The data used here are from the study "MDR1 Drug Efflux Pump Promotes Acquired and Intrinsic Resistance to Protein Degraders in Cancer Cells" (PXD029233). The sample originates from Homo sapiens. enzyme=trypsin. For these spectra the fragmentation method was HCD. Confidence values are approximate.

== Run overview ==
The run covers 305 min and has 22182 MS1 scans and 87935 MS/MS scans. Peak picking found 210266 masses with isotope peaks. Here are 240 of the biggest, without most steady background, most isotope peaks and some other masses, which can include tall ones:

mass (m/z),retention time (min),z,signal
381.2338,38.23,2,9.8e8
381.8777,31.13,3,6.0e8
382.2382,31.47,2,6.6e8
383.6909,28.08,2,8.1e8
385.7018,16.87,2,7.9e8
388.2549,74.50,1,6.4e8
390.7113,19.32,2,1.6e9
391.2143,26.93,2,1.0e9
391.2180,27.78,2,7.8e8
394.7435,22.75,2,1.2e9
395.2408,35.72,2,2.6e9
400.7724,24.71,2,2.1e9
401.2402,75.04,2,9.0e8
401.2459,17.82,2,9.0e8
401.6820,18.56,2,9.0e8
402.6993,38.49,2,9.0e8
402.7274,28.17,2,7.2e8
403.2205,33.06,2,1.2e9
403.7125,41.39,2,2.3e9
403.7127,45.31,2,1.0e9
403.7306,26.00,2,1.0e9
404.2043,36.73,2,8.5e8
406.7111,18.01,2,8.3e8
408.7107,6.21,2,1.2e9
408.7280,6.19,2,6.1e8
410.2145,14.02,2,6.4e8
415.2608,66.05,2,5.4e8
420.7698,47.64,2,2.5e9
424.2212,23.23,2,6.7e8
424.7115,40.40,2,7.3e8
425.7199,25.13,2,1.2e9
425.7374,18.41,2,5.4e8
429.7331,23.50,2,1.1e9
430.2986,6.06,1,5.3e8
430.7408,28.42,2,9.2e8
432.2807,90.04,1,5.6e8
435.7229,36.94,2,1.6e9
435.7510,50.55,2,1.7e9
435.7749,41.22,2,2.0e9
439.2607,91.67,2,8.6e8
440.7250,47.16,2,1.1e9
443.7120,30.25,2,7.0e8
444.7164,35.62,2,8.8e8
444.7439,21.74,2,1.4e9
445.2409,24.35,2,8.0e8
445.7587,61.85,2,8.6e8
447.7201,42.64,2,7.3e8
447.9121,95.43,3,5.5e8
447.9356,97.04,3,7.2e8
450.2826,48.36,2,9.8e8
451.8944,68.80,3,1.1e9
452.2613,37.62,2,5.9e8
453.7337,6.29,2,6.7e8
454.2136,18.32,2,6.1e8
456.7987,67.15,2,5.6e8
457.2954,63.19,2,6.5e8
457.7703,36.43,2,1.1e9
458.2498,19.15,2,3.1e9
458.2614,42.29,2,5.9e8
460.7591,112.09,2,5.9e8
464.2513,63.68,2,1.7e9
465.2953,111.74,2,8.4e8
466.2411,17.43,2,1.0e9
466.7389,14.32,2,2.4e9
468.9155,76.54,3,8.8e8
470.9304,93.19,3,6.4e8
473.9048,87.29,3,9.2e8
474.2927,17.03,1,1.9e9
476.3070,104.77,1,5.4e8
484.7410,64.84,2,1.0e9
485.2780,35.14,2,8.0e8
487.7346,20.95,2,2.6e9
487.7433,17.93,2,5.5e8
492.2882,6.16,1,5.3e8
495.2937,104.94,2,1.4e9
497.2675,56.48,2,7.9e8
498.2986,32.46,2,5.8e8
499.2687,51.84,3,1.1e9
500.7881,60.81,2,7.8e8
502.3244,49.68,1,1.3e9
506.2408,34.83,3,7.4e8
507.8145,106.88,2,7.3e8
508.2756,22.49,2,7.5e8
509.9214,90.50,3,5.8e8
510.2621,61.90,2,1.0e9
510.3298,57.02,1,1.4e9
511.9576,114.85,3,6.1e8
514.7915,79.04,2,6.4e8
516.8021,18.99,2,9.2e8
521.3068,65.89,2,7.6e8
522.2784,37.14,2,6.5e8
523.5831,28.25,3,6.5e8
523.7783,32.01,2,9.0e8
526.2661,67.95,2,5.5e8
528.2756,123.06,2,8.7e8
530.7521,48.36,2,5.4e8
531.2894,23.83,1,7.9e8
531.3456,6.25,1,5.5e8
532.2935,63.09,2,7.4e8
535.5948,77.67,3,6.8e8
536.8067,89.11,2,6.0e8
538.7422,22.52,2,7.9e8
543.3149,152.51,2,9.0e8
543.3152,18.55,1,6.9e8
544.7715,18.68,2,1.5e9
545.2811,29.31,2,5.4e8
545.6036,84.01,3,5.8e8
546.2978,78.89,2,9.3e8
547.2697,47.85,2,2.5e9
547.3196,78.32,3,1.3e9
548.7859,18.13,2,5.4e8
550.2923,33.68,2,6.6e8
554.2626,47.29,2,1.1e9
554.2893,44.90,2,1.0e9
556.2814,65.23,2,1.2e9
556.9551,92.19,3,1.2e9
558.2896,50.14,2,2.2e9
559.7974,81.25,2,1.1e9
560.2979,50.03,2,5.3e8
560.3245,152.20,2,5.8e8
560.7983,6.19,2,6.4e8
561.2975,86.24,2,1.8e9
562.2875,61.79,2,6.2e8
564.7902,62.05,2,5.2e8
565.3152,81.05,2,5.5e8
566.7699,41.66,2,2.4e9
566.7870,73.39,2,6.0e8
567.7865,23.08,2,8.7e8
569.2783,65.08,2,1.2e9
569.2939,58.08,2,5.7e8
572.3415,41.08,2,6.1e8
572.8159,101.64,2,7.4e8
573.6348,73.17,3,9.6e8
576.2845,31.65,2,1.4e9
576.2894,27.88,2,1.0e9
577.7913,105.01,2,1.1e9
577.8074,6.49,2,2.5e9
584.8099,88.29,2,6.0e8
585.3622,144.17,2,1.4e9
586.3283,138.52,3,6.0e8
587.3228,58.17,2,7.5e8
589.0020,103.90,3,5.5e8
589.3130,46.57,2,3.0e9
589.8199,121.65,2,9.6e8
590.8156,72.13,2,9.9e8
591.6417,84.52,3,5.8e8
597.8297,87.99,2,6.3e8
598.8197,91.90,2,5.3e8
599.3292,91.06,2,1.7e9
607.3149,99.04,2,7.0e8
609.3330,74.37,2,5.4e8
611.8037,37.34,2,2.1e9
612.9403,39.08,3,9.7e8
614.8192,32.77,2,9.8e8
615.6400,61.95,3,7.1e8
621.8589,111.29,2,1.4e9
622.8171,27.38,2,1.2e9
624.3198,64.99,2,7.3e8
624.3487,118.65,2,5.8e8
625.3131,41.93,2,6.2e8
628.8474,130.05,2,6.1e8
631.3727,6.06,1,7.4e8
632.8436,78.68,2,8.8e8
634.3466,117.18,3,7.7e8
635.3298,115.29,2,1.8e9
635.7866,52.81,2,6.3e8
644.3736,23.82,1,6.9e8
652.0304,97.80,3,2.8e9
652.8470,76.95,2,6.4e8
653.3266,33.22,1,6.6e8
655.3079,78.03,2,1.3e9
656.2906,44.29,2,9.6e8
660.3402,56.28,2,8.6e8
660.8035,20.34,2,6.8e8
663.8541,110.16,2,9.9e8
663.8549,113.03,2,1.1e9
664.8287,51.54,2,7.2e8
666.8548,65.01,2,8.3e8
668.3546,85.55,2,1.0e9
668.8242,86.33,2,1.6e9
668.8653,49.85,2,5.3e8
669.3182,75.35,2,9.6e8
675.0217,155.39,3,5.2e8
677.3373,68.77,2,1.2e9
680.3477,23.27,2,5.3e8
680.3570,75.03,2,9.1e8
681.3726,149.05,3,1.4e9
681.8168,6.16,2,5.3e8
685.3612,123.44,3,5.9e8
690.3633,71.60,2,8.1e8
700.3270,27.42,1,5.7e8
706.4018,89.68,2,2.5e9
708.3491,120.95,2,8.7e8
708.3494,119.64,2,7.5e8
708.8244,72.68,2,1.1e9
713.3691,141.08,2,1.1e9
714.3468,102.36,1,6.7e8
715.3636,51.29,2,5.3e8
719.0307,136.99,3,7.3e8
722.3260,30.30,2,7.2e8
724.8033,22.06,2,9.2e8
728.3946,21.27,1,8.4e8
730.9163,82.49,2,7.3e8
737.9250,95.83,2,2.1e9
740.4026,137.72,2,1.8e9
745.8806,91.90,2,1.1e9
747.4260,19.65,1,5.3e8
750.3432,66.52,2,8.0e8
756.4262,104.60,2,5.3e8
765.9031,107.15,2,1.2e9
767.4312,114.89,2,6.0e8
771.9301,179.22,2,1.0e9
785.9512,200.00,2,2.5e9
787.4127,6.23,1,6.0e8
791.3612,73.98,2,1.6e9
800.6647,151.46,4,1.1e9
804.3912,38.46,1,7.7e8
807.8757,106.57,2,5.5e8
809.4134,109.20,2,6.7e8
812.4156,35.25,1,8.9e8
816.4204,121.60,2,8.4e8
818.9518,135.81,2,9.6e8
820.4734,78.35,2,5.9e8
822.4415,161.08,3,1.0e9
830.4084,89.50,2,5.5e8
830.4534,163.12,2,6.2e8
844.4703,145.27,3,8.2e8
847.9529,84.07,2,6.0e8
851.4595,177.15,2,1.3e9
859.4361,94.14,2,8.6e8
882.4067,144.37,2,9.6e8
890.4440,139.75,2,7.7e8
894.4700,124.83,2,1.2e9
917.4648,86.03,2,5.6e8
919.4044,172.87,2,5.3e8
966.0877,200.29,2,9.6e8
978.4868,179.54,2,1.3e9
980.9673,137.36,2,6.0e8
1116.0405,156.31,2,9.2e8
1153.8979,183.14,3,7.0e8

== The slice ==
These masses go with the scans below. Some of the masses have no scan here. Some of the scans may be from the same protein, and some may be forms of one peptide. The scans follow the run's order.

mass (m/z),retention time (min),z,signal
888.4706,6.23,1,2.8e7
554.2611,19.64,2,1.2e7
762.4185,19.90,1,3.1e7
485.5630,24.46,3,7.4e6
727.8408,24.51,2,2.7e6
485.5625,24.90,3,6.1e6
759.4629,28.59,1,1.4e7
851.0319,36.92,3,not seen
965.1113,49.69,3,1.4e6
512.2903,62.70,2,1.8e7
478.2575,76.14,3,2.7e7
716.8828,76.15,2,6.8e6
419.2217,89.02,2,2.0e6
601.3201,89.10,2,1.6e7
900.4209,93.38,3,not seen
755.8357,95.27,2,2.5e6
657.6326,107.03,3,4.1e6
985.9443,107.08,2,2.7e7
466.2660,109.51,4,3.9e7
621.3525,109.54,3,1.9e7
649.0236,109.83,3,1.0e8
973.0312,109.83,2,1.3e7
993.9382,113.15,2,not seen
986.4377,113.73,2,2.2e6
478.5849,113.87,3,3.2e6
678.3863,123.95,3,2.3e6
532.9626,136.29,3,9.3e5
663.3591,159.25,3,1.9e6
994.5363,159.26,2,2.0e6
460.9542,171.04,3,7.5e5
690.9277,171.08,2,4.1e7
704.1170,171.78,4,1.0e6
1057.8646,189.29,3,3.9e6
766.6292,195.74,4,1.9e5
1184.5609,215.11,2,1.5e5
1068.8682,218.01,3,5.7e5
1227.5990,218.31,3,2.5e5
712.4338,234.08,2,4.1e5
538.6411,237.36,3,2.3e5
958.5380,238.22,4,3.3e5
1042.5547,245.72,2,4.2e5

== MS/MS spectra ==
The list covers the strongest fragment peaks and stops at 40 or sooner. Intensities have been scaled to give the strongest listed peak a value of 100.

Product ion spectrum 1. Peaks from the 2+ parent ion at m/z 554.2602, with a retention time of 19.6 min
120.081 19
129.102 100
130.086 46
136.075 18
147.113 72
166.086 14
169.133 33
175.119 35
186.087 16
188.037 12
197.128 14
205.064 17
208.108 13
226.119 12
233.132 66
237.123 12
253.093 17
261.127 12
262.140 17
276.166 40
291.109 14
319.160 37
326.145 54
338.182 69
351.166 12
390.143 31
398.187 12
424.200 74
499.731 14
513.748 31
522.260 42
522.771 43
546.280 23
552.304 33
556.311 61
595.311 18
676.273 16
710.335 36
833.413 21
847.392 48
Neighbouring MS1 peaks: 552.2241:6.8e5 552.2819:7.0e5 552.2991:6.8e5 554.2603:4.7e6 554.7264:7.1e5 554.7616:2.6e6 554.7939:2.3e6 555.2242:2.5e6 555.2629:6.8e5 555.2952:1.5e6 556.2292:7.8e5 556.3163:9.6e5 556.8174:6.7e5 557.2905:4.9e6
Identified fragments:
y1 +K 147.11
y2 +D 262.14
y3 +G 319.16
y5 +YI 595.31
y6 +D 710.34
y7 +H 847.39
y7^2 424.20
b2 +M(+15.99)L 261.13
b3 +H 398.19
b5 +DY 676.27
y1-H2O 129.10
y1-NH3 130.09
b2-CH4SO 197.13
a2 233.13
precursor-CH4SO^2 522.26
Imm-Y 136.08
Candidates, best first:
1. M(+15.99)LHDYIGDK - near certain, 99%

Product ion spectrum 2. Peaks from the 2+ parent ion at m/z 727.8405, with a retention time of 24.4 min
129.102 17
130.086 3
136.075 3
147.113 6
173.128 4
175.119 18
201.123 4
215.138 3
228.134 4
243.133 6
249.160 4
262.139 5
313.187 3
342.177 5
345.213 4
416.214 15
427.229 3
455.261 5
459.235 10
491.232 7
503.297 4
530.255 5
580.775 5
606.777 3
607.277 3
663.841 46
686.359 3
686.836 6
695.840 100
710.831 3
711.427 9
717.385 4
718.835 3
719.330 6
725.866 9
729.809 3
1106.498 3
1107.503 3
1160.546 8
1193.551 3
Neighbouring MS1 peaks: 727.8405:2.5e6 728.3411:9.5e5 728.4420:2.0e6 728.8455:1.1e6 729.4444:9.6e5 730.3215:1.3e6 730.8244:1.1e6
Identified fragments:
y1 +K 147.11
y2 +D 262.14
y10^2 606.78
b2 +LE 243.13
b10 1193.55
y1-H2O 129.10
y1-NH3 130.09
a2 215.14
precursor-H2O^2 718.84
precursor-NH3^2 719.33
Imm-Y 136.08
y10^2 isotope 607.28
Candidates, best first:
1. LELYSNRDSDDK - very likely, 90%

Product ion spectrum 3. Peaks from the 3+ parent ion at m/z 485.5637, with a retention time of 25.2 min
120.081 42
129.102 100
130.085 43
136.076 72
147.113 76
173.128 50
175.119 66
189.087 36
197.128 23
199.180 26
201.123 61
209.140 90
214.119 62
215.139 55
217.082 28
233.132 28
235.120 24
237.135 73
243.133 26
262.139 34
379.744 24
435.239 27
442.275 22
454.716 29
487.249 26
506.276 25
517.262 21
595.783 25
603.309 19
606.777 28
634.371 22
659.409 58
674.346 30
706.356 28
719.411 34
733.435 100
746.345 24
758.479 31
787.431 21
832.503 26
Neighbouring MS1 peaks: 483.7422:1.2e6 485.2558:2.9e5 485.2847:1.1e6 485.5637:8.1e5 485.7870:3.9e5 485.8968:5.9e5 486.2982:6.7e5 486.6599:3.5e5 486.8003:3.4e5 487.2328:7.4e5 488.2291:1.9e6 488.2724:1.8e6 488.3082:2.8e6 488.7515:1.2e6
The same neutral mass as scan 2, in a different charge state. The peaks in common include scan 2's b2, y1, y2 and y10^2.
Identified fragments:
y1 +K 147.11
y2 +D 262.14
y3^2 +D 189.09
y10^2 606.78
b2 +LE 243.13
y1-H2O 129.10
y1-NH3 130.09
a2 215.14
Imm-Y 136.08
Candidates, best first:
1. LELYSNRDSDDK - very likely, 90%

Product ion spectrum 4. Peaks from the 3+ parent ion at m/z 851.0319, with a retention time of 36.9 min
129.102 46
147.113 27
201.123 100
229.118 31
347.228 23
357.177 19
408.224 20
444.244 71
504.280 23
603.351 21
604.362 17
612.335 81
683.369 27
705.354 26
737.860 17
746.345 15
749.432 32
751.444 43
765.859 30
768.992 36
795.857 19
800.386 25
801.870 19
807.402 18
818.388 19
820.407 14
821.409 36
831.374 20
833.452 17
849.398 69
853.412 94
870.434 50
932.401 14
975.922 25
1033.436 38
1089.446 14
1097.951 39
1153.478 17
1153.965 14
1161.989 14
Identified fragments:
y1 +K 147.11
y13^2 765.86
y16^2 +GM(+15.99)E 932.40
y17^2 +S 975.92
y18^2 +D 1033.44
y19^2 +E 1097.95
y20^2 +Q 1161.99
b2 +DI 229.12
b3 +Q 357.18
y1-H2O 129.10
y19-NH3^2 1089.45
y20-NH3^2 1153.48
a2 201.12
Candidates, best first:
1. DIQEDSGM(+15.99)EPRNEEEGNSEEIK - very likely, 90%

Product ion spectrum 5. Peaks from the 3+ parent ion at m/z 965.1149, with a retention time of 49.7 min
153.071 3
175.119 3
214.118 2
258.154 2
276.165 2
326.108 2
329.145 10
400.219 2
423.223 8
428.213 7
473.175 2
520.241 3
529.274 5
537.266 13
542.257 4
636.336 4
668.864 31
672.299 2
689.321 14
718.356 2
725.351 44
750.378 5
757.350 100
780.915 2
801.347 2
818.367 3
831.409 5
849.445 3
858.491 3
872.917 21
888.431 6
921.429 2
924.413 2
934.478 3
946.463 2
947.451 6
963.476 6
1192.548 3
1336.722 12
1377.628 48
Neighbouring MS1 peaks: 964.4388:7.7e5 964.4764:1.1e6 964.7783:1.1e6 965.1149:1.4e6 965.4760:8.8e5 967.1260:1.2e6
Identified fragments: nothing assigned
Candidates, best first: not identified

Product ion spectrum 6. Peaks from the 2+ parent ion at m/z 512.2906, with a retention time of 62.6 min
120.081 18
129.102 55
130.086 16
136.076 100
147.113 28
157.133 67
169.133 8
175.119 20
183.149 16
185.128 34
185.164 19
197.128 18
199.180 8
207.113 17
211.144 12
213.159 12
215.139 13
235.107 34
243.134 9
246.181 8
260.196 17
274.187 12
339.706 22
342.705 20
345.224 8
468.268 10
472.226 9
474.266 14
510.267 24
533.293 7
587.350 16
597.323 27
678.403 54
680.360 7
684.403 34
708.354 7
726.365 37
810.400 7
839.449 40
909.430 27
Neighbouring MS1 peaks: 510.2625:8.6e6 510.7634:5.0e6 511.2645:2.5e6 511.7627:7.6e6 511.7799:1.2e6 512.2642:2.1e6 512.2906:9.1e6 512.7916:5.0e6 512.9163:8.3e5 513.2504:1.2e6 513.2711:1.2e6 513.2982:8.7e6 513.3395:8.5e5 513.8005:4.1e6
Identified fragments:
y1 +K 147.11
y2 +V 246.18
y5 +TSY 597.32
y6 +E 726.37
y7 +I 839.45
b2 +AL 185.13
y1-H2O 129.10
y1-NH3 130.09
y6-H2O 708.35
a2 157.13
Imm-Y 136.08
Candidates, best first:
1. ALIETSYVK - near certain, 99%

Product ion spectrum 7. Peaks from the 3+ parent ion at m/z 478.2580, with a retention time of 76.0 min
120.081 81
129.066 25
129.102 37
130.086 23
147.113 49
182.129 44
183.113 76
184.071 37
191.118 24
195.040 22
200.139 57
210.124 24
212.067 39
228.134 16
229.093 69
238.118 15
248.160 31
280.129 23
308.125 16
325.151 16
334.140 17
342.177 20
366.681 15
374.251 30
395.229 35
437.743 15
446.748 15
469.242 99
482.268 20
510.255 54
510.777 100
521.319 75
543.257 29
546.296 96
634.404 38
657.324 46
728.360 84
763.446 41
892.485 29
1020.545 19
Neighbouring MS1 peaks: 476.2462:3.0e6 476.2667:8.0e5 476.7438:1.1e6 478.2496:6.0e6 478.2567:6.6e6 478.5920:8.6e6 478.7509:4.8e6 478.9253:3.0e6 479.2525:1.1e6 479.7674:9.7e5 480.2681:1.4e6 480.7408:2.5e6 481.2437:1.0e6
Identified fragments:
y1 +K 147.11
y3 +AR 374.25
y4 +F 521.32
y5 +L 634.40
y6 +E 763.45
y7 +E 892.49
y7^2 446.75
y8^2 +A 482.27
y9 +G 1020.55
y9^2 510.78
y10^2 +A 546.30
b2 +NN 229.09
b3 +L 342.18
y1-H2O 129.10
y1-NH3 130.09
y7-H2O^2 437.74
b2-NH3 212.07
b3-NH3 325.15
AG internal 129.07
NL-CO internal 200.14
NL internal 228.13
Imm-F 120.08
Candidates, best first:
1. NNLAGAEELFARK - near certain, 99%

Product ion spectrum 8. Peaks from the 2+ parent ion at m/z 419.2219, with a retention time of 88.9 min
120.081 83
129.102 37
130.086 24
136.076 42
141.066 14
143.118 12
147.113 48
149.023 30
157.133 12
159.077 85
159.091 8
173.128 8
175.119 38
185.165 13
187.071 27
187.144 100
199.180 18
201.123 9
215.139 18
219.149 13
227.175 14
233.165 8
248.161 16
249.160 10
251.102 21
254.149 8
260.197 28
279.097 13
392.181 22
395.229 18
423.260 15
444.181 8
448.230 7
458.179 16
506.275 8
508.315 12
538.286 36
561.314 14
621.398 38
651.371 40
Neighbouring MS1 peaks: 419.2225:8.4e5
Identified fragments:
y1 +K 147.11
y2 +L 260.20
y3 +Y 423.26
y4 +D 538.29
y5 +L 651.37
b2 +DA 187.07
y1-H2O 129.10
y1-NH3 130.09
a2 159.08
LDY internal 392.18
Imm-Y 136.08
Candidates, best first:
1. DALDYLK - near certain, 99%

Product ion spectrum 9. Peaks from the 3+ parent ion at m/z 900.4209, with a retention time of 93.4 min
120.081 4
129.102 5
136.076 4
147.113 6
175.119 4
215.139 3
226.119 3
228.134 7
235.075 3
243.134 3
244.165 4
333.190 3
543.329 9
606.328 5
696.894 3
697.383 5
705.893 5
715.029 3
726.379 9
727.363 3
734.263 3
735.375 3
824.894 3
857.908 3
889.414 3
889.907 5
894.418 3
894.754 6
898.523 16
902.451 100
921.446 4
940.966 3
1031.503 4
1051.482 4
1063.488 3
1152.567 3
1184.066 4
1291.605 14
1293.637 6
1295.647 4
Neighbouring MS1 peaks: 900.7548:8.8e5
Identified fragments:
y1 +R 175.12
y3 +TG 333.19
y10 1051.48
b15^2 824.89
precursor-H2O^3 894.42
precursor-NH3^3 894.75
Imm-Y 136.08
Candidates, best first:
1. N(-17.03)NRQPYAVSELAGHQTSAESWGTGR - long shot, 15%
2. NN(-17.03)RQPYAVSELAGHQTSAESWGTGR - long shot, 15%

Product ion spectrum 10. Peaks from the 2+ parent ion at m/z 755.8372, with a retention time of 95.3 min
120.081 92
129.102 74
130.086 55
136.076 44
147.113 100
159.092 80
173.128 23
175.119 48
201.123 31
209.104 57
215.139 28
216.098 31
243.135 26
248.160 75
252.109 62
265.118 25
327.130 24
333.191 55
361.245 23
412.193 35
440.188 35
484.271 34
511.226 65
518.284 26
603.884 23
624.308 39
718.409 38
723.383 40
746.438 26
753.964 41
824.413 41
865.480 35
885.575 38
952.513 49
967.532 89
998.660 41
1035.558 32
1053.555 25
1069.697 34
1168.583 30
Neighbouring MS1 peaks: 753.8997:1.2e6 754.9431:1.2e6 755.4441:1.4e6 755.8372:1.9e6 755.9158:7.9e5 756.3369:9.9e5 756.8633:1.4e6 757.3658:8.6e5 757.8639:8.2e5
Identified fragments: nothing assigned
Candidates, best first: not identified

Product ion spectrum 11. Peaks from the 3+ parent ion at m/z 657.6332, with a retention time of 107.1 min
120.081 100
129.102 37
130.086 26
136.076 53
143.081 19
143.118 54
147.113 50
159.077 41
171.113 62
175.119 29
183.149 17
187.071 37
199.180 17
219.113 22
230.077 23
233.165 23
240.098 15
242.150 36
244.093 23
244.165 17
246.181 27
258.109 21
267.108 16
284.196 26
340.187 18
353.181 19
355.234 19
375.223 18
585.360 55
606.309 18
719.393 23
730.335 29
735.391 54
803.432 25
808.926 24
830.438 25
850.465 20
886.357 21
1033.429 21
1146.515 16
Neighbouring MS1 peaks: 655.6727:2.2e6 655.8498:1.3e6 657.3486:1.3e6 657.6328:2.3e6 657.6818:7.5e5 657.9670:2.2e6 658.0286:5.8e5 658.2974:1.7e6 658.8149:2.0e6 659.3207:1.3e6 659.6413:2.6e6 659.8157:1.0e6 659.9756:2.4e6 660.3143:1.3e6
Identified fragments:
y1 +K 147.11
y2 +V 246.18
y3 +E 375.22
y5 +PI 585.36
y7 +M(+15.99)A 803.43
b2 +AA 143.08
y1-H2O 129.10
y1-NH3 130.09
b3-NH3 240.10
DAG internal 244.09
PIE internal 340.19
Imm-F 120.08
Imm-Y 136.08
Candidates, best first:
1. AANDAGYFNDEM(+15.99)APIEVK - very likely, 90%

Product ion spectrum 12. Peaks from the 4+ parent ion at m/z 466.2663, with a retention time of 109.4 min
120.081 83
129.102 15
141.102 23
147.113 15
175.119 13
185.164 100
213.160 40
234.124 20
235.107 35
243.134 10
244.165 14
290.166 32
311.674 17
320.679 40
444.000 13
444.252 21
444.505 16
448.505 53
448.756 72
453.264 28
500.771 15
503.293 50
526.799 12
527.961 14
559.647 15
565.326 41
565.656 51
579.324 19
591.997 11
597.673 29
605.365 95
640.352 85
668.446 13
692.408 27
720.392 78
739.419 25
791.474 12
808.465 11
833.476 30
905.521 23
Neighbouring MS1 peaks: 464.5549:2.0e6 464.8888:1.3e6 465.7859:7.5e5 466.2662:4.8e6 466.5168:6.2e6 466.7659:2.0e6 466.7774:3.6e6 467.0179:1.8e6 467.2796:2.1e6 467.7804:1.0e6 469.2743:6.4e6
Identified fragments:
y1 +R 175.12
y4 +TNL 503.29
y5 +H 640.35
y5^2 320.68
y6 +V 739.42
y8^2 +NF 500.77
y14^3 565.33
y15^3 +P 597.67
y15^4 448.51
y5-H2O^2 311.67
a2 141.10
PIRPD internal 579.32
PIRPDI internal 692.41
Imm-F 120.08
y15^4 isotope 448.76
y14^3 isotope 565.66
Candidates, best first:
1. APIRPDIVNFVHTNLR - very likely, 90%

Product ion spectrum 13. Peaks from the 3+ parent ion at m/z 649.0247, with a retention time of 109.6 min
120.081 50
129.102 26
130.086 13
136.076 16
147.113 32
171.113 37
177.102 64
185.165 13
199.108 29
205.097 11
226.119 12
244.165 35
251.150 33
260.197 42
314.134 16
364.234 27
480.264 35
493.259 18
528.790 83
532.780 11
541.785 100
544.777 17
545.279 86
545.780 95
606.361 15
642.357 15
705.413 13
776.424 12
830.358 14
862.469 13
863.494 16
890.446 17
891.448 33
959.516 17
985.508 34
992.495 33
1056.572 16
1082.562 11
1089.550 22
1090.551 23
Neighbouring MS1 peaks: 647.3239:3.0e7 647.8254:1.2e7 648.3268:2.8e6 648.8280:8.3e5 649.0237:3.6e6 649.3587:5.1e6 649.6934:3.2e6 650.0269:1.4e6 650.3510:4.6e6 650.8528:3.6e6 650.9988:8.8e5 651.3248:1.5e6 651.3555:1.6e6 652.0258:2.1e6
Identified fragments:
y1 +K 147.11
y2 +P 244.17
y9 985.51
y9^2 493.26
y10 +P 1082.56
y10^2 541.79
b2 +LH 251.15
b3 +I 364.23
b5 +IE 606.36
b8 +VGT 863.49
y1-H2O 129.10
y1-NH3 130.09
y10-H2O^2 532.78
Imm-F 120.08
Candidates, best first:
1. LHIIEVGTPPTGNQPFPK - very likely, 90%

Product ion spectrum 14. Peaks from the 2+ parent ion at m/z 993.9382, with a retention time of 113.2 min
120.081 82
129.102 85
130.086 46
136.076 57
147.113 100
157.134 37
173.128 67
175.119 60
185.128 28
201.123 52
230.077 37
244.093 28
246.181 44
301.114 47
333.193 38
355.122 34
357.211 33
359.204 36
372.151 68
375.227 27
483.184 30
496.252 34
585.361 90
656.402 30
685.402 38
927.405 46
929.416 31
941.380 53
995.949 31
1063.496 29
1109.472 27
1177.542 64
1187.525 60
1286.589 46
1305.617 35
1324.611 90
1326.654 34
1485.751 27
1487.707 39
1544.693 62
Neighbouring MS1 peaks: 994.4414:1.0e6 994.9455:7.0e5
Against scan 11, this peptide measures about 15.98 Da heavier. Shared peaks include scan 11's y1, y2, y3 and y5.
Identified fragments:
y1 +K 147.11
y2 +V 246.18
y3 +E 375.23
y5 +PI 585.36
y6 +A 656.40
y9 +DEM(+31.99) 1063.50
y10 +N 1177.54
y11 +F 1324.61
y13 +GY 1544.69
b4 372.15
y1-H2O 129.10
y1-NH3 130.09
y3-H2O 357.21
b4-NH3 355.12
b6-NH3 483.18
ND internal 230.08
DAG internal 244.09
AND internal 301.11
Imm-F 120.08
Imm-Y 136.08
Candidates, best first:
1. AANDAGYFNDEM(+31.99)APIEVK - very likely, 85%

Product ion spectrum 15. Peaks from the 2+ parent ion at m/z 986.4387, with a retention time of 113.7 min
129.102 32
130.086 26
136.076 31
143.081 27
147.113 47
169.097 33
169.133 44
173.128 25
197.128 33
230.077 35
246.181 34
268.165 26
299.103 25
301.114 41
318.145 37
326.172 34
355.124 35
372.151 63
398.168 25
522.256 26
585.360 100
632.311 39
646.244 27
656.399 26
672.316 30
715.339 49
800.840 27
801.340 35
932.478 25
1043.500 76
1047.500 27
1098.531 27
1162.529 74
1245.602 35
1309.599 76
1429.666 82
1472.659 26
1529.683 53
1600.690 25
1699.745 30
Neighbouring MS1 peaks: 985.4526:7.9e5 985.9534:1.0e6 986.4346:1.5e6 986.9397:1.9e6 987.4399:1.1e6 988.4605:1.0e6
Relative to scan 11, the neutral mass is about 0.99 Da heavier. Shared peaks include scan 11's b2, y1, y2 and y5.
Identified fragments:
y1 +K 147.11
y2 +V 246.18
y5 +PIE 585.36
y6 +A 656.40
y8 +EM(+15.99) 932.48
y9 +D 1047.50
y10 +N(+0.98) 1162.53
y11 +F 1309.60
y12 +Y 1472.66
y13 +G 1529.68
b2 +AA 143.08
b4 +ND 372.15
y1-H2O 129.10
y1-NH3 130.09
y10-CH4SO 1098.53
y11-CH4SO 1245.60
b4-NH3 355.12
b7-NH3 646.24
AP internal 169.10
ND internal 230.08
AND internal 301.11
Imm-Y 136.08
Candidates, best first:
1. AANDAGYFN(+0.98)DEM(+15.99)APIEVK - near certain, 99%

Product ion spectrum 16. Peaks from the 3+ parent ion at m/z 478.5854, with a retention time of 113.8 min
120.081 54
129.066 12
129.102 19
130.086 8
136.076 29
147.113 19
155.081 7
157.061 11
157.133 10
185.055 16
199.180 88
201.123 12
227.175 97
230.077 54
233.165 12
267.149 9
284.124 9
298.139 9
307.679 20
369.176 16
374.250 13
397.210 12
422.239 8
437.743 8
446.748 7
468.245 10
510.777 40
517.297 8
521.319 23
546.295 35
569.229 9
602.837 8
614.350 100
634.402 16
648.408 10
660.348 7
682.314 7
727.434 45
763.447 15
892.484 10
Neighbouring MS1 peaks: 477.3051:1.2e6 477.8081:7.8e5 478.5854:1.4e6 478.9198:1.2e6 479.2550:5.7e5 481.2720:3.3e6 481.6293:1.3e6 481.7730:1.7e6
Against scan 7, the neutral mass is about 0.98 Da heavier. Recurring here: scan 7's y3, y4, y5, y6, y7, y7^2, y9^2 and y10^2. Moved by the same mass: scan 7's b2 to 230.08.
Identified fragments:
y1 +K 147.11
y3 +AR 374.25
y4 +F 521.32
y5 +L 634.40
y6 +E 763.45
y7 +E 892.48
y7^2 446.75
y9^2 +GA 510.78
y10^2 +A 546.30
y11^2 +L 602.84
y12^2 +N(+0.98) 660.35
b2 +NN(+0.98) 230.08
y1-H2O 129.10
y1-NH3 130.09
y7-H2O^2 437.74
Imm-F 120.08
Candidates, best first:
1. NN(+0.98)LAGAEELFARK - very likely, 85%
2. N(+0.98)NLAGAEELFARK - long shot, 10%

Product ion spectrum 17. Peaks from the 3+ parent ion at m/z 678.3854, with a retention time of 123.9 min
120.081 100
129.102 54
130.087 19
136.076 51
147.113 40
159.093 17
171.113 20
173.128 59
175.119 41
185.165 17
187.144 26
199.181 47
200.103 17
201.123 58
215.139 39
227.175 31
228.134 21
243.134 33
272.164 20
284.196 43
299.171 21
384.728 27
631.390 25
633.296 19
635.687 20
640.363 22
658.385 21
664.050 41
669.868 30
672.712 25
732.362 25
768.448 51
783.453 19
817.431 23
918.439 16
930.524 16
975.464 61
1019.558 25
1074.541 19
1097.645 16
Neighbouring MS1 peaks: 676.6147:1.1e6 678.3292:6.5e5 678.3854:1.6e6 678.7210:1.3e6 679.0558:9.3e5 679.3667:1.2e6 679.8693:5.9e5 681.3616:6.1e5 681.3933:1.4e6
Identified fragments:
y1 +K 147.11
y5 631.39
y6 +H 768.45
y6^2 384.73
b9 1019.56
y1-H2O 129.10
y1-NH3 130.09
precursor-NH3^3 672.71
Imm-F 120.08
Candidates, best first:
1. (+43.01)-APIRPDIVNFVHTNLRK - long shot, 35%

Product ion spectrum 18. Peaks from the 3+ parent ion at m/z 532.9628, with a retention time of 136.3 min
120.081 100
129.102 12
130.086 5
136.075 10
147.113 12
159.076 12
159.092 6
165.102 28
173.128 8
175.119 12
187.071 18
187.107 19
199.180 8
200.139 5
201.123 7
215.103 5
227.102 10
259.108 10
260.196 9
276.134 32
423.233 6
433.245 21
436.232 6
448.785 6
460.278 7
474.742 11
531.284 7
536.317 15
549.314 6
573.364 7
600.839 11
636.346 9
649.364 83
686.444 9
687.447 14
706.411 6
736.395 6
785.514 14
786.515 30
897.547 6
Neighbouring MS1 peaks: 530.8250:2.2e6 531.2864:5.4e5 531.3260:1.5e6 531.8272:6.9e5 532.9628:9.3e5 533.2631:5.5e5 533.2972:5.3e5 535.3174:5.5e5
Identified fragments:
y1 +R 175.12
y8^2 423.23
y10^2 +LL 536.32
y11^2 +E 600.84
y12^2 +P 649.36
y12^3 433.25
b2 +DA 187.07
a2 159.08
Candidates, best first:
1. DALPELLGLEAGSRR - very likely, 90%

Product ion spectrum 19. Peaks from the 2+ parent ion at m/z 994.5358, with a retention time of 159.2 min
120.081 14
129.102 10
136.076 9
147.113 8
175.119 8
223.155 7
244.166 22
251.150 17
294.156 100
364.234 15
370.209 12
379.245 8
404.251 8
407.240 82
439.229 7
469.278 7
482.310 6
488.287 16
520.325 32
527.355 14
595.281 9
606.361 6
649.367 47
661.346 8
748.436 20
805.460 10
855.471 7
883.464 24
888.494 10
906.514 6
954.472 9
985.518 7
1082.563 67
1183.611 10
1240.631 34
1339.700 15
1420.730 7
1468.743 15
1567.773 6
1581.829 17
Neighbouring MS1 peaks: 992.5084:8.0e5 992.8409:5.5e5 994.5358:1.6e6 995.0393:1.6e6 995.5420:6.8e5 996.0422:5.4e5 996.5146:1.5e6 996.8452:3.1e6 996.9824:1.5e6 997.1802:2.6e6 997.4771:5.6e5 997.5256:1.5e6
Relative to scan 13, this peptide measures about 43.00 Da heavier. Recurring here: scan 13's y1, y2, y9 and y10. Shifted by that mass: scan 13's b2 to 294.16, b3 to 407.24, b5 to 649.37.
Identified fragments:
y1 +K 147.11
y2 +P 244.17
y4 +PF 488.29
y9 985.52
y10 +P 1082.56
y11 +T 1183.61
y12 +G 1240.63
y13 +V 1339.70
y14 +E 1468.74
y15 +I 1581.83
b2 +(+43.01)-LH 294.16
b3 +I 407.24
b4 +I 520.33
b5 +E 649.37
b6 +V 748.44
b7 +G 805.46
y13-H2O^2 661.35
b8-H2O 888.49
a1 129.10
a3 379.25
HI-CO internal 223.16
HI internal 251.15
HII internal 364.23
PPTGNQ internal 595.28
Imm-F 120.08
Candidates, best first:
1. (+43.01)-LHIIEVGTPPTGNQPFPK - very likely, 90%

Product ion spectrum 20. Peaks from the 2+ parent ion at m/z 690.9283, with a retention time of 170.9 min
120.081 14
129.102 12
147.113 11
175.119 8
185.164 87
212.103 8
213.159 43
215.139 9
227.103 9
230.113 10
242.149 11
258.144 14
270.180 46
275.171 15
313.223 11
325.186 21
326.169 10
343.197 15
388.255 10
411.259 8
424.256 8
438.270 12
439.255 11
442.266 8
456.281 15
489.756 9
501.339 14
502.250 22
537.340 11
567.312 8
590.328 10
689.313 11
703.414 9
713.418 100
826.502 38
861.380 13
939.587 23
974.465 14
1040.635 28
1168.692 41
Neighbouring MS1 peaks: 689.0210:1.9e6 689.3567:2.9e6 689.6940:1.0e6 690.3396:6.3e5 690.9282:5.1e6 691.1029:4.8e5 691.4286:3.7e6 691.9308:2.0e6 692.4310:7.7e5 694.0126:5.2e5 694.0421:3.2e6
Identified fragments:
y1 +K 147.11
y2 +Q 275.17
y3 +I 388.26
y4 +L 501.34
y6 +PD 713.42
y7 +L 826.50
y8 +L 939.59
y9 +T 1040.64
y11 +GA 1168.69
b2 +VL 213.16
b3 +G 270.18
b5 +AT 442.27
y1-H2O 129.10
y2-NH3 258.14
b5-H2O 424.26
b6-H2O 537.34
a2 185.16
GAT-H2O internal 212.10
TL internal 215.14
GAT internal 230.11
IQ internal 242.15
LPD internal 326.17
LGAT internal 343.20
LLPD internal 439.26
PDLIQ internal 567.31
Candidates, best first:
1. VLGATLLPDLIQK - near certain, 99%

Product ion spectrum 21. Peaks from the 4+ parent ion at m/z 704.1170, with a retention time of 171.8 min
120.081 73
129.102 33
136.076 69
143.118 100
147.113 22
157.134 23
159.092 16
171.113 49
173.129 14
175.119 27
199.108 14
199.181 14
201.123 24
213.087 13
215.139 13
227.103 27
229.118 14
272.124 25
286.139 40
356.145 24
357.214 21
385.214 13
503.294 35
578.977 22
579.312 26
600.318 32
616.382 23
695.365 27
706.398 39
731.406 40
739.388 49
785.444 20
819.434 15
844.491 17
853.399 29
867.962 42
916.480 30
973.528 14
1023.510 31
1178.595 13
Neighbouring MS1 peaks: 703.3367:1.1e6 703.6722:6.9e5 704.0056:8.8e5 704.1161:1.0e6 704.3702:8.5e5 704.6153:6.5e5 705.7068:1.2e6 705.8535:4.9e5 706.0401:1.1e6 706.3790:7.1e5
Identified fragments:
y1 +K 147.11
y15^2 819.43
y16^2 +P 867.96
y16^3 578.98
b6 695.37
y1-H2O 129.10
a2 157.13
Imm-W 159.09
y16^3 isotope 579.31
Candidates, best first:
1. AIRPPC(+57.02)PDTAPPSSALHWLADLATQK - toss-up, 60%

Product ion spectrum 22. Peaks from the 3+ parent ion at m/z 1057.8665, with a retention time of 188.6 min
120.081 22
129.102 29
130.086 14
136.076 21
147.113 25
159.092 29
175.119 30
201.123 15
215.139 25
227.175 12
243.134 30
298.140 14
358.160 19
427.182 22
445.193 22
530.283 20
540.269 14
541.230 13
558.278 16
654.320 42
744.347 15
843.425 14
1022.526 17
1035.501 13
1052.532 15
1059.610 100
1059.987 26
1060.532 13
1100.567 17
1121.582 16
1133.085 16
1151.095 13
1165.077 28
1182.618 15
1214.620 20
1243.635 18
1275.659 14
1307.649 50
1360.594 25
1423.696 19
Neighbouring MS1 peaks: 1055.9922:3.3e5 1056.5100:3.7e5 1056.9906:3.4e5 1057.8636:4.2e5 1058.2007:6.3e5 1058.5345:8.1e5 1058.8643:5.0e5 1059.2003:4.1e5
Identified fragments:
y1 +K 147.11
y12 1307.65
y12^2 654.32
y21^2 1165.08
y22^2 +V 1214.62
b2 +LE 243.13
b3 +D 358.16
b4 +S 445.19
b5 +L 558.28
b6 +W 744.35
b7 +V 843.43
y1-H2O 129.10
y1-NH3 130.09
y12-CH4SO 1243.64
y21-CH4SO^2 1133.09
y22-CH4SO^2 1182.62
b4-H2O 427.18
b5-H2O 540.27
a2 215.14
a5 530.28
SL internal 201.12
Imm-W 159.09
Candidates, best first:
1. LEDSLWVSLTDQHVQLPM(+15.99)AM(+15.99)TAENLAVK - very likely, 90%

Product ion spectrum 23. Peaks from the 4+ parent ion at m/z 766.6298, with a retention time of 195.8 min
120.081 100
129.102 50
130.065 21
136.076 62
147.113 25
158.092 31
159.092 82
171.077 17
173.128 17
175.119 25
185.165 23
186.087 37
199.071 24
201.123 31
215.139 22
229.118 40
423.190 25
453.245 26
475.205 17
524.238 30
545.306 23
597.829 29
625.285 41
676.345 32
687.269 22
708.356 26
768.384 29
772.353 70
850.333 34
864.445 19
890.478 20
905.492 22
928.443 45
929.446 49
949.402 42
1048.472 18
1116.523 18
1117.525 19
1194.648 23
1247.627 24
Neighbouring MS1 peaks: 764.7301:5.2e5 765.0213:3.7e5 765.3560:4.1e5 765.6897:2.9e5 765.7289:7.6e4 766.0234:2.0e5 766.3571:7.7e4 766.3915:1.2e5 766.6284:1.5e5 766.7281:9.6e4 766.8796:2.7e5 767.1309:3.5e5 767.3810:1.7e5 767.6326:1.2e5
Identified fragments:
y1 +K 147.11
y11 1247.63
b2 +NA 186.09
y1-H2O 129.10
a2 158.09
Imm-W 159.09
Candidates, best first:
1. NAATEDLWESLENASGKPIAAVM(+15.99)NTWTK - toss-up, 60%

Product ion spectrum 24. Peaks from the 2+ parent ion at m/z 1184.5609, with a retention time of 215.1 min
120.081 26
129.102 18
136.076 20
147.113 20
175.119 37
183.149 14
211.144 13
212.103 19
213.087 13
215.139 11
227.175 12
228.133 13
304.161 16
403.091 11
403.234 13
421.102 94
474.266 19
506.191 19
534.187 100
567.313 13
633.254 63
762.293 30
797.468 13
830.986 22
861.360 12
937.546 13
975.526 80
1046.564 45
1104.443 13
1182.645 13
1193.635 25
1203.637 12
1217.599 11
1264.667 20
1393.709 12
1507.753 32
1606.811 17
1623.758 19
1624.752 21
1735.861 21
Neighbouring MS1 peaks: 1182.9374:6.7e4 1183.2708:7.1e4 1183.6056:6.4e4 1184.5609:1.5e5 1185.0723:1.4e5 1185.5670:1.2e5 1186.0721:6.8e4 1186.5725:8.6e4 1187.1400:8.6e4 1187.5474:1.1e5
Identified fragments:
y1 +R 175.12
y2 +E 304.16
y3 +V 403.23
y4 +A 474.27
y8 975.53
y9 +A 1046.56
y10 +F 1193.64
y11 +A 1264.67
y12 +E 1393.71
y13 +N 1507.75
y14 +V 1606.81
y15 +E 1735.86
b3 +(+43.01)-DM(+15.99)D 421.10
b4 +L 534.19
b5 +V 633.25
b6 +E 762.29
b7 +V 861.36
b9 +NE 1104.44
b3-H2O 403.09
a4 506.19
Imm-F 120.08
Imm-Y 136.08
Candidates, best first:
1. (+43.01)-DM(+15.99)DLVEVNEAFAPQYLAVER - very likely, 85%

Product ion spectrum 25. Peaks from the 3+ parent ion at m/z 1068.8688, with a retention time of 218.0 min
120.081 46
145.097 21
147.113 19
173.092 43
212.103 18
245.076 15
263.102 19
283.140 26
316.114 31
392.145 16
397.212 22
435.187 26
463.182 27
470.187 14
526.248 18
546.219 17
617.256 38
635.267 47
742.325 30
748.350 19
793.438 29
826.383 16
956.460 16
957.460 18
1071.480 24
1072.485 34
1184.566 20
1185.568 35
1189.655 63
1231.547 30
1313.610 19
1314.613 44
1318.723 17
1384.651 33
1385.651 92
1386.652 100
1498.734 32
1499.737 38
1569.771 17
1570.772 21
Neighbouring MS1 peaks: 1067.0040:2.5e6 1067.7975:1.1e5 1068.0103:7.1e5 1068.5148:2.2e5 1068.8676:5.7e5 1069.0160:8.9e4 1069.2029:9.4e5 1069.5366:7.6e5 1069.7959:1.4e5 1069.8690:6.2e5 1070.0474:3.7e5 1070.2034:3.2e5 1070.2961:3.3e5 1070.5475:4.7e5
Identified fragments: nothing assigned
Candidates, best first: no reliable match

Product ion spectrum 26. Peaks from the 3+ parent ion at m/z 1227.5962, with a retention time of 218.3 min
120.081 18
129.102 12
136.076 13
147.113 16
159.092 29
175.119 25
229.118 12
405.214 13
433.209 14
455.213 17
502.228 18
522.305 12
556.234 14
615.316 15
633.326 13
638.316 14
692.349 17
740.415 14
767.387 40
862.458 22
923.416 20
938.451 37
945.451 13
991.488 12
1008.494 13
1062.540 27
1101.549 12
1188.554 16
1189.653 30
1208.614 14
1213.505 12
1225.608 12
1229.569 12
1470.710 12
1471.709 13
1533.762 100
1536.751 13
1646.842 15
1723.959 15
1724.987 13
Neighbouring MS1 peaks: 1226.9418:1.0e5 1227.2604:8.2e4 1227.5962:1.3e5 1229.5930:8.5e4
Identified fragments:
y1 +K 147.11
y6 692.35
y8 +GI 862.46
y9 +E 991.49
y10 +A 1062.54
y15 1533.76
y15^2 767.39
y16 +I 1646.84
b2 +VE 229.12
b4 +GF 433.21
b6 +LS 633.33
b11 1188.55
y1-H2O 129.10
y3-H2O^2 159.09
b6-H2O 615.32
a4 405.21
PQQSD internal 556.23
Imm-F 120.08
Candidates, best first:
1. VEGFLSPQQSDPDAM(+15.99)NLWIPSSSLAEGIDLETSK isolated at M+3 - very likely, 85%

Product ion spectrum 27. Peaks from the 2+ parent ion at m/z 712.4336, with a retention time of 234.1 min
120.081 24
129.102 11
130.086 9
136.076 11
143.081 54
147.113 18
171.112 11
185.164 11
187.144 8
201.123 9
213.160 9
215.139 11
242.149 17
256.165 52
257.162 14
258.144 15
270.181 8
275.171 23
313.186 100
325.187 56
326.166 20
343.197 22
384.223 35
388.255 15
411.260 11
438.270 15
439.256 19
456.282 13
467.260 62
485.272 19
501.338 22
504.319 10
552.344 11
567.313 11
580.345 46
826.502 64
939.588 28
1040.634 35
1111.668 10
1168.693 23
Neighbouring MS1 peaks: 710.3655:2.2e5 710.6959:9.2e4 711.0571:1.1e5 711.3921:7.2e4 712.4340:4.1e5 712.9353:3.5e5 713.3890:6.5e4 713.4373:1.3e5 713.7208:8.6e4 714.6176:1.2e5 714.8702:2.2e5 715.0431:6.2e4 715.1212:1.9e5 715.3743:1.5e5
Relative to scan 20, the neutral mass is about 43.01 Da heavier. Shared peaks include scan 20's y1, y2, y3, y4, y7, y8, y9 and y11. Moved by the same mass: scan 20's b2 to 256.17, b3 to 313.19, b5 to 485.27.
Identified fragments:
y1 +K 147.11
y2 +Q 275.17
y3 +I 388.26
y4 +L 501.34
y7 +LPD 826.50
y8 +L 939.59
y9 +T 1040.63
y10 +A 1111.67
y11 +G 1168.69
b1 +(+43.01)-V 143.08
b2 +L 256.17
b3 +G 313.19
b4 +A 384.22
b5 +T 485.27
y1-H2O 129.10
y1-NH3 130.09
y2-H2O 257.16
y2-NH3 258.14
b5-H2O 467.26
b6-H2O 580.35
LG internal 171.11
TL-CO internal 187.14
TL internal 215.14
IQ internal 242.15
LGAT internal 343.20
LLPD internal 439.26
PDLIQ internal 567.31
Candidates, best first:
1. (+43.01)-VLGATLLPDLIQK - very likely, 90%

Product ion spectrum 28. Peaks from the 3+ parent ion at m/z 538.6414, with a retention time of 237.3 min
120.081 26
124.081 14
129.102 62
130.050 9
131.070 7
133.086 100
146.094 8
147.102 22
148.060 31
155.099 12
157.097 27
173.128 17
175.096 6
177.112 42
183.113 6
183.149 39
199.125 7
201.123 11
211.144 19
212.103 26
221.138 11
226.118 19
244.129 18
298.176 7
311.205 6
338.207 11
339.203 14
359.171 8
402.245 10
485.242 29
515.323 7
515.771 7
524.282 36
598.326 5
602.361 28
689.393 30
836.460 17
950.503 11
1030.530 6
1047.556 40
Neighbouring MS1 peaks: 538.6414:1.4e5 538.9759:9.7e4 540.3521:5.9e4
Identified fragments:
y10 1047.56
y10^2 524.28
b2 +VG 157.10
b3 +S 244.13
y10-NH3 1030.53
y10-NH3^2 515.77
b3-H2O 226.12
b4-H2O 339.20
a2 129.10
SLP internal 298.18
Candidates, best first:
1. VGSLPLEKGSPVTTTK - toss-up, 60%

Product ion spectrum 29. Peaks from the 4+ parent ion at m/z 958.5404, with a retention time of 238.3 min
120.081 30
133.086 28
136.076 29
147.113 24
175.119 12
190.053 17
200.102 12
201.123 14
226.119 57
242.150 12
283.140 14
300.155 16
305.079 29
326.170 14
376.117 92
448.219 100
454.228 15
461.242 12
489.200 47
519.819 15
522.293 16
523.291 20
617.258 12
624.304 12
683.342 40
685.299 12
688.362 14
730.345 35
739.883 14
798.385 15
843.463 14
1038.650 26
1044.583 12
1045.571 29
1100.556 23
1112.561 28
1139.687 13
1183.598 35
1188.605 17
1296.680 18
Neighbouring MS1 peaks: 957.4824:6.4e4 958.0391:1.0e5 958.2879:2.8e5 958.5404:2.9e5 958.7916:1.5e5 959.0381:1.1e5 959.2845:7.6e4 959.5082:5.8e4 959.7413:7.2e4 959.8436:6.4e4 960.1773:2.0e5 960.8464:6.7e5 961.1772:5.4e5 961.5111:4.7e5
Identified fragments:
y1 +K 147.11
y9^2 519.82
y10 +T 1139.69
b2 +VT 201.12
b12 1100.56
b14 +PV 1296.68
Candidates, best first:
1. VTGISGATAENVPVEQIVENNDIIILTPQILVNNLK isolated at M+2 - toss-up, 50%

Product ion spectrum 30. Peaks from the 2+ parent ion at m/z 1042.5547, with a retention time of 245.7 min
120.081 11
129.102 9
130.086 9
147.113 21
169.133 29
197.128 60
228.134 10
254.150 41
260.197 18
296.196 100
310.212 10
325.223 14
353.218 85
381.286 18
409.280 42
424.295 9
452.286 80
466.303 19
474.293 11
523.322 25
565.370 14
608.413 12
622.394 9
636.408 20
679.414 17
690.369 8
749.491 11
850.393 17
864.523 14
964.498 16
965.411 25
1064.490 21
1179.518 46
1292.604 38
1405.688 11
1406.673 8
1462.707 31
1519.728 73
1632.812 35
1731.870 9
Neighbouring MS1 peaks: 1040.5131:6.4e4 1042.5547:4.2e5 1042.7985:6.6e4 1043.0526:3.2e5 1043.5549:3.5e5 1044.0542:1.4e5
Identified fragments:
y1 +K 147.11
y2 +I 260.20
y4 +DV 474.29
y6 +SE 690.37
y7 +C(+57.02) 850.39
y9 +VD 1064.49
y10 +D 1179.52
y11 +L 1292.60
y12 +L 1405.69
y13 +G 1462.71
y14 +G 1519.73
y15 +I 1632.81
y16 +V 1731.87
y18^2 +PV 964.50
b2 +(+43.01)-LP 254.15
b3 +V 353.22
b4 +V 452.29
b5 +I 565.37
b6 +G 622.39
b7 +G 679.41
y1-NH3 130.09
a1 129.10
a3 325.22
a4 424.30
PV-CO internal 169.13
PV internal 197.13
IGG internal 228.13
PVV internal 296.20
PVVI internal 409.28
PVVIG internal 466.30
PVVIGG internal 523.32
Candidates, best first:
1. (+43.01)-LPVVIGGLLDVDC(+57.02)SEDVIK - very likely, 85%

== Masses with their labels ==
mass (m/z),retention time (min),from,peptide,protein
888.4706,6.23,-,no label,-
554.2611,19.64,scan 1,M(+15.99)LHDYIGDK,NPEPPS (or a close relative)
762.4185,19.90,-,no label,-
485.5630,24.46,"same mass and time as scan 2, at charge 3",LELYSNRDSDDK,TM9SF4
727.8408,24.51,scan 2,LELYSNRDSDDK,TM9SF4
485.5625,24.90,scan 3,LELYSNRDSDDK,TM9SF4
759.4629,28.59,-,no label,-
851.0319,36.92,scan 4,DIQEDSGM(+15.99)EPRNEEEGNSEEIK,ZMPSTE24
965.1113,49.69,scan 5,no label,-
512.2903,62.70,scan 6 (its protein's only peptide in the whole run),ALIETSYVK,MAGEA2 (or a close relative) (rests on one peptide)
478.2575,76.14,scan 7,NNLAGAEELFARK,CLTC
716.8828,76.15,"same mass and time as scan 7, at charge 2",NNLAGAEELFARK,CLTC
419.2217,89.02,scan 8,DALDYLK,RIGI
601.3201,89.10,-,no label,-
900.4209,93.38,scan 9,N(-17.03)NRQPYAVSELAGHQTSAESWGTGR (only a guess),"RPL4, if the peptide is right"
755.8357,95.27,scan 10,no label,-
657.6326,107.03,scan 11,AANDAGYFNDEM(+15.99)APIEVK,ACAA2
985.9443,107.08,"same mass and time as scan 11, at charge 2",AANDAGYFNDEM(+15.99)APIEVK,ACAA2
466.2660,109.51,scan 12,APIRPDIVNFVHTNLR,RPL4
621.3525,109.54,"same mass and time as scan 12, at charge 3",APIRPDIVNFVHTNLR,RPL4
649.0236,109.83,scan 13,LHIIEVGTPPTGNQPFPK,CLTC
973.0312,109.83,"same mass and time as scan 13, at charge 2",LHIIEVGTPPTGNQPFPK,CLTC
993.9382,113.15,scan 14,AANDAGYFNDEM(+31.99)APIEVK,ACAA2
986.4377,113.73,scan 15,AANDAGYFN(+0.98)DEM(+15.99)APIEVK,ACAA2
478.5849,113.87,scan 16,NN(+0.98)LAGAEELFARK (site uncertain),CLTC
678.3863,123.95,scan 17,(+43.01)-APIRPDIVNFVHTNLRK (only a guess),"RPL4, if the peptide is right"
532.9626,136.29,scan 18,DALPELLGLEAGSRR,SLX9
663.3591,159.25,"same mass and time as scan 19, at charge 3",(+43.01)-LHIIEVGTPPTGNQPFPK,CLTC
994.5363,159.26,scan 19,(+43.01)-LHIIEVGTPPTGNQPFPK,CLTC
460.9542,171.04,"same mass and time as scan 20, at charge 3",VLGATLLPDLIQK,NPEPPS
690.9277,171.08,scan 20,VLGATLLPDLIQK,NPEPPS
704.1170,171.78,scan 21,AIRPPC(+57.02)PDTAPPSSALHWLADLATQK (uncertain),"KDM3B, if the peptide is right"
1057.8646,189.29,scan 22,LEDSLWVSLTDQHVQLPM(+15.99)AM(+15.99)TAENLAVK,ACAA2
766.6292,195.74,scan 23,NAATEDLWESLENASGKPIAAVM(+15.99)NTWTK (uncertain),"NPEPPS, if the peptide is right"
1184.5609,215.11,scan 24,(+43.01)-DM(+15.99)DLVEVNEAFAPQYLAVER,ACAA2
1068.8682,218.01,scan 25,no label,-
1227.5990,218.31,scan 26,VEGFLSPQQSDPDAM(+15.99)NLWIPSSSLAEGIDLETSK isolated at M+3,KDM3B
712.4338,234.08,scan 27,(+43.01)-VLGATLLPDLIQK,NPEPPS
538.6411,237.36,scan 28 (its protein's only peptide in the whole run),VGSLPLEKGSPVTTTK (uncertain),"GPRIN1, if the peptide is right (rests on one peptide)"
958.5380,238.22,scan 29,VTGISGATAENVPVEQIVENNDIIILTPQILVNNLK isolated at M+2 (only a guess),"RIGI, if the peptide is right"
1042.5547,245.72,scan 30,(+43.01)-LPVVIGGLLDVDC(+57.02)SEDVIK,CLTC

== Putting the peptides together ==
- Scans 1, 20 and 27: 2 peptides of Puromycin-sensitive aminopeptidase (NPEPPS, P55786). These scans cover residues 447-455 and 782-794 of its 919 residues. 1 of the peptides could also come from a close relative. Scan 23 may belong here too.
- Scans 7, 13, 16, 19 and 30: 3 peptides of Clathrin heavy chain 1 (CLTC, Q00610). These scans cover residues 228-245, 355-367 and 812-830 of its 1675 residues.
- Scans 11, 14, 15, 22 and 24: 3 peptides of 3-ketoacyl-CoA thiolase, mitochondrial (ACAA2, P42765). These scans cover residues 144-171, 192-209 and 313-332 of its 397 residues.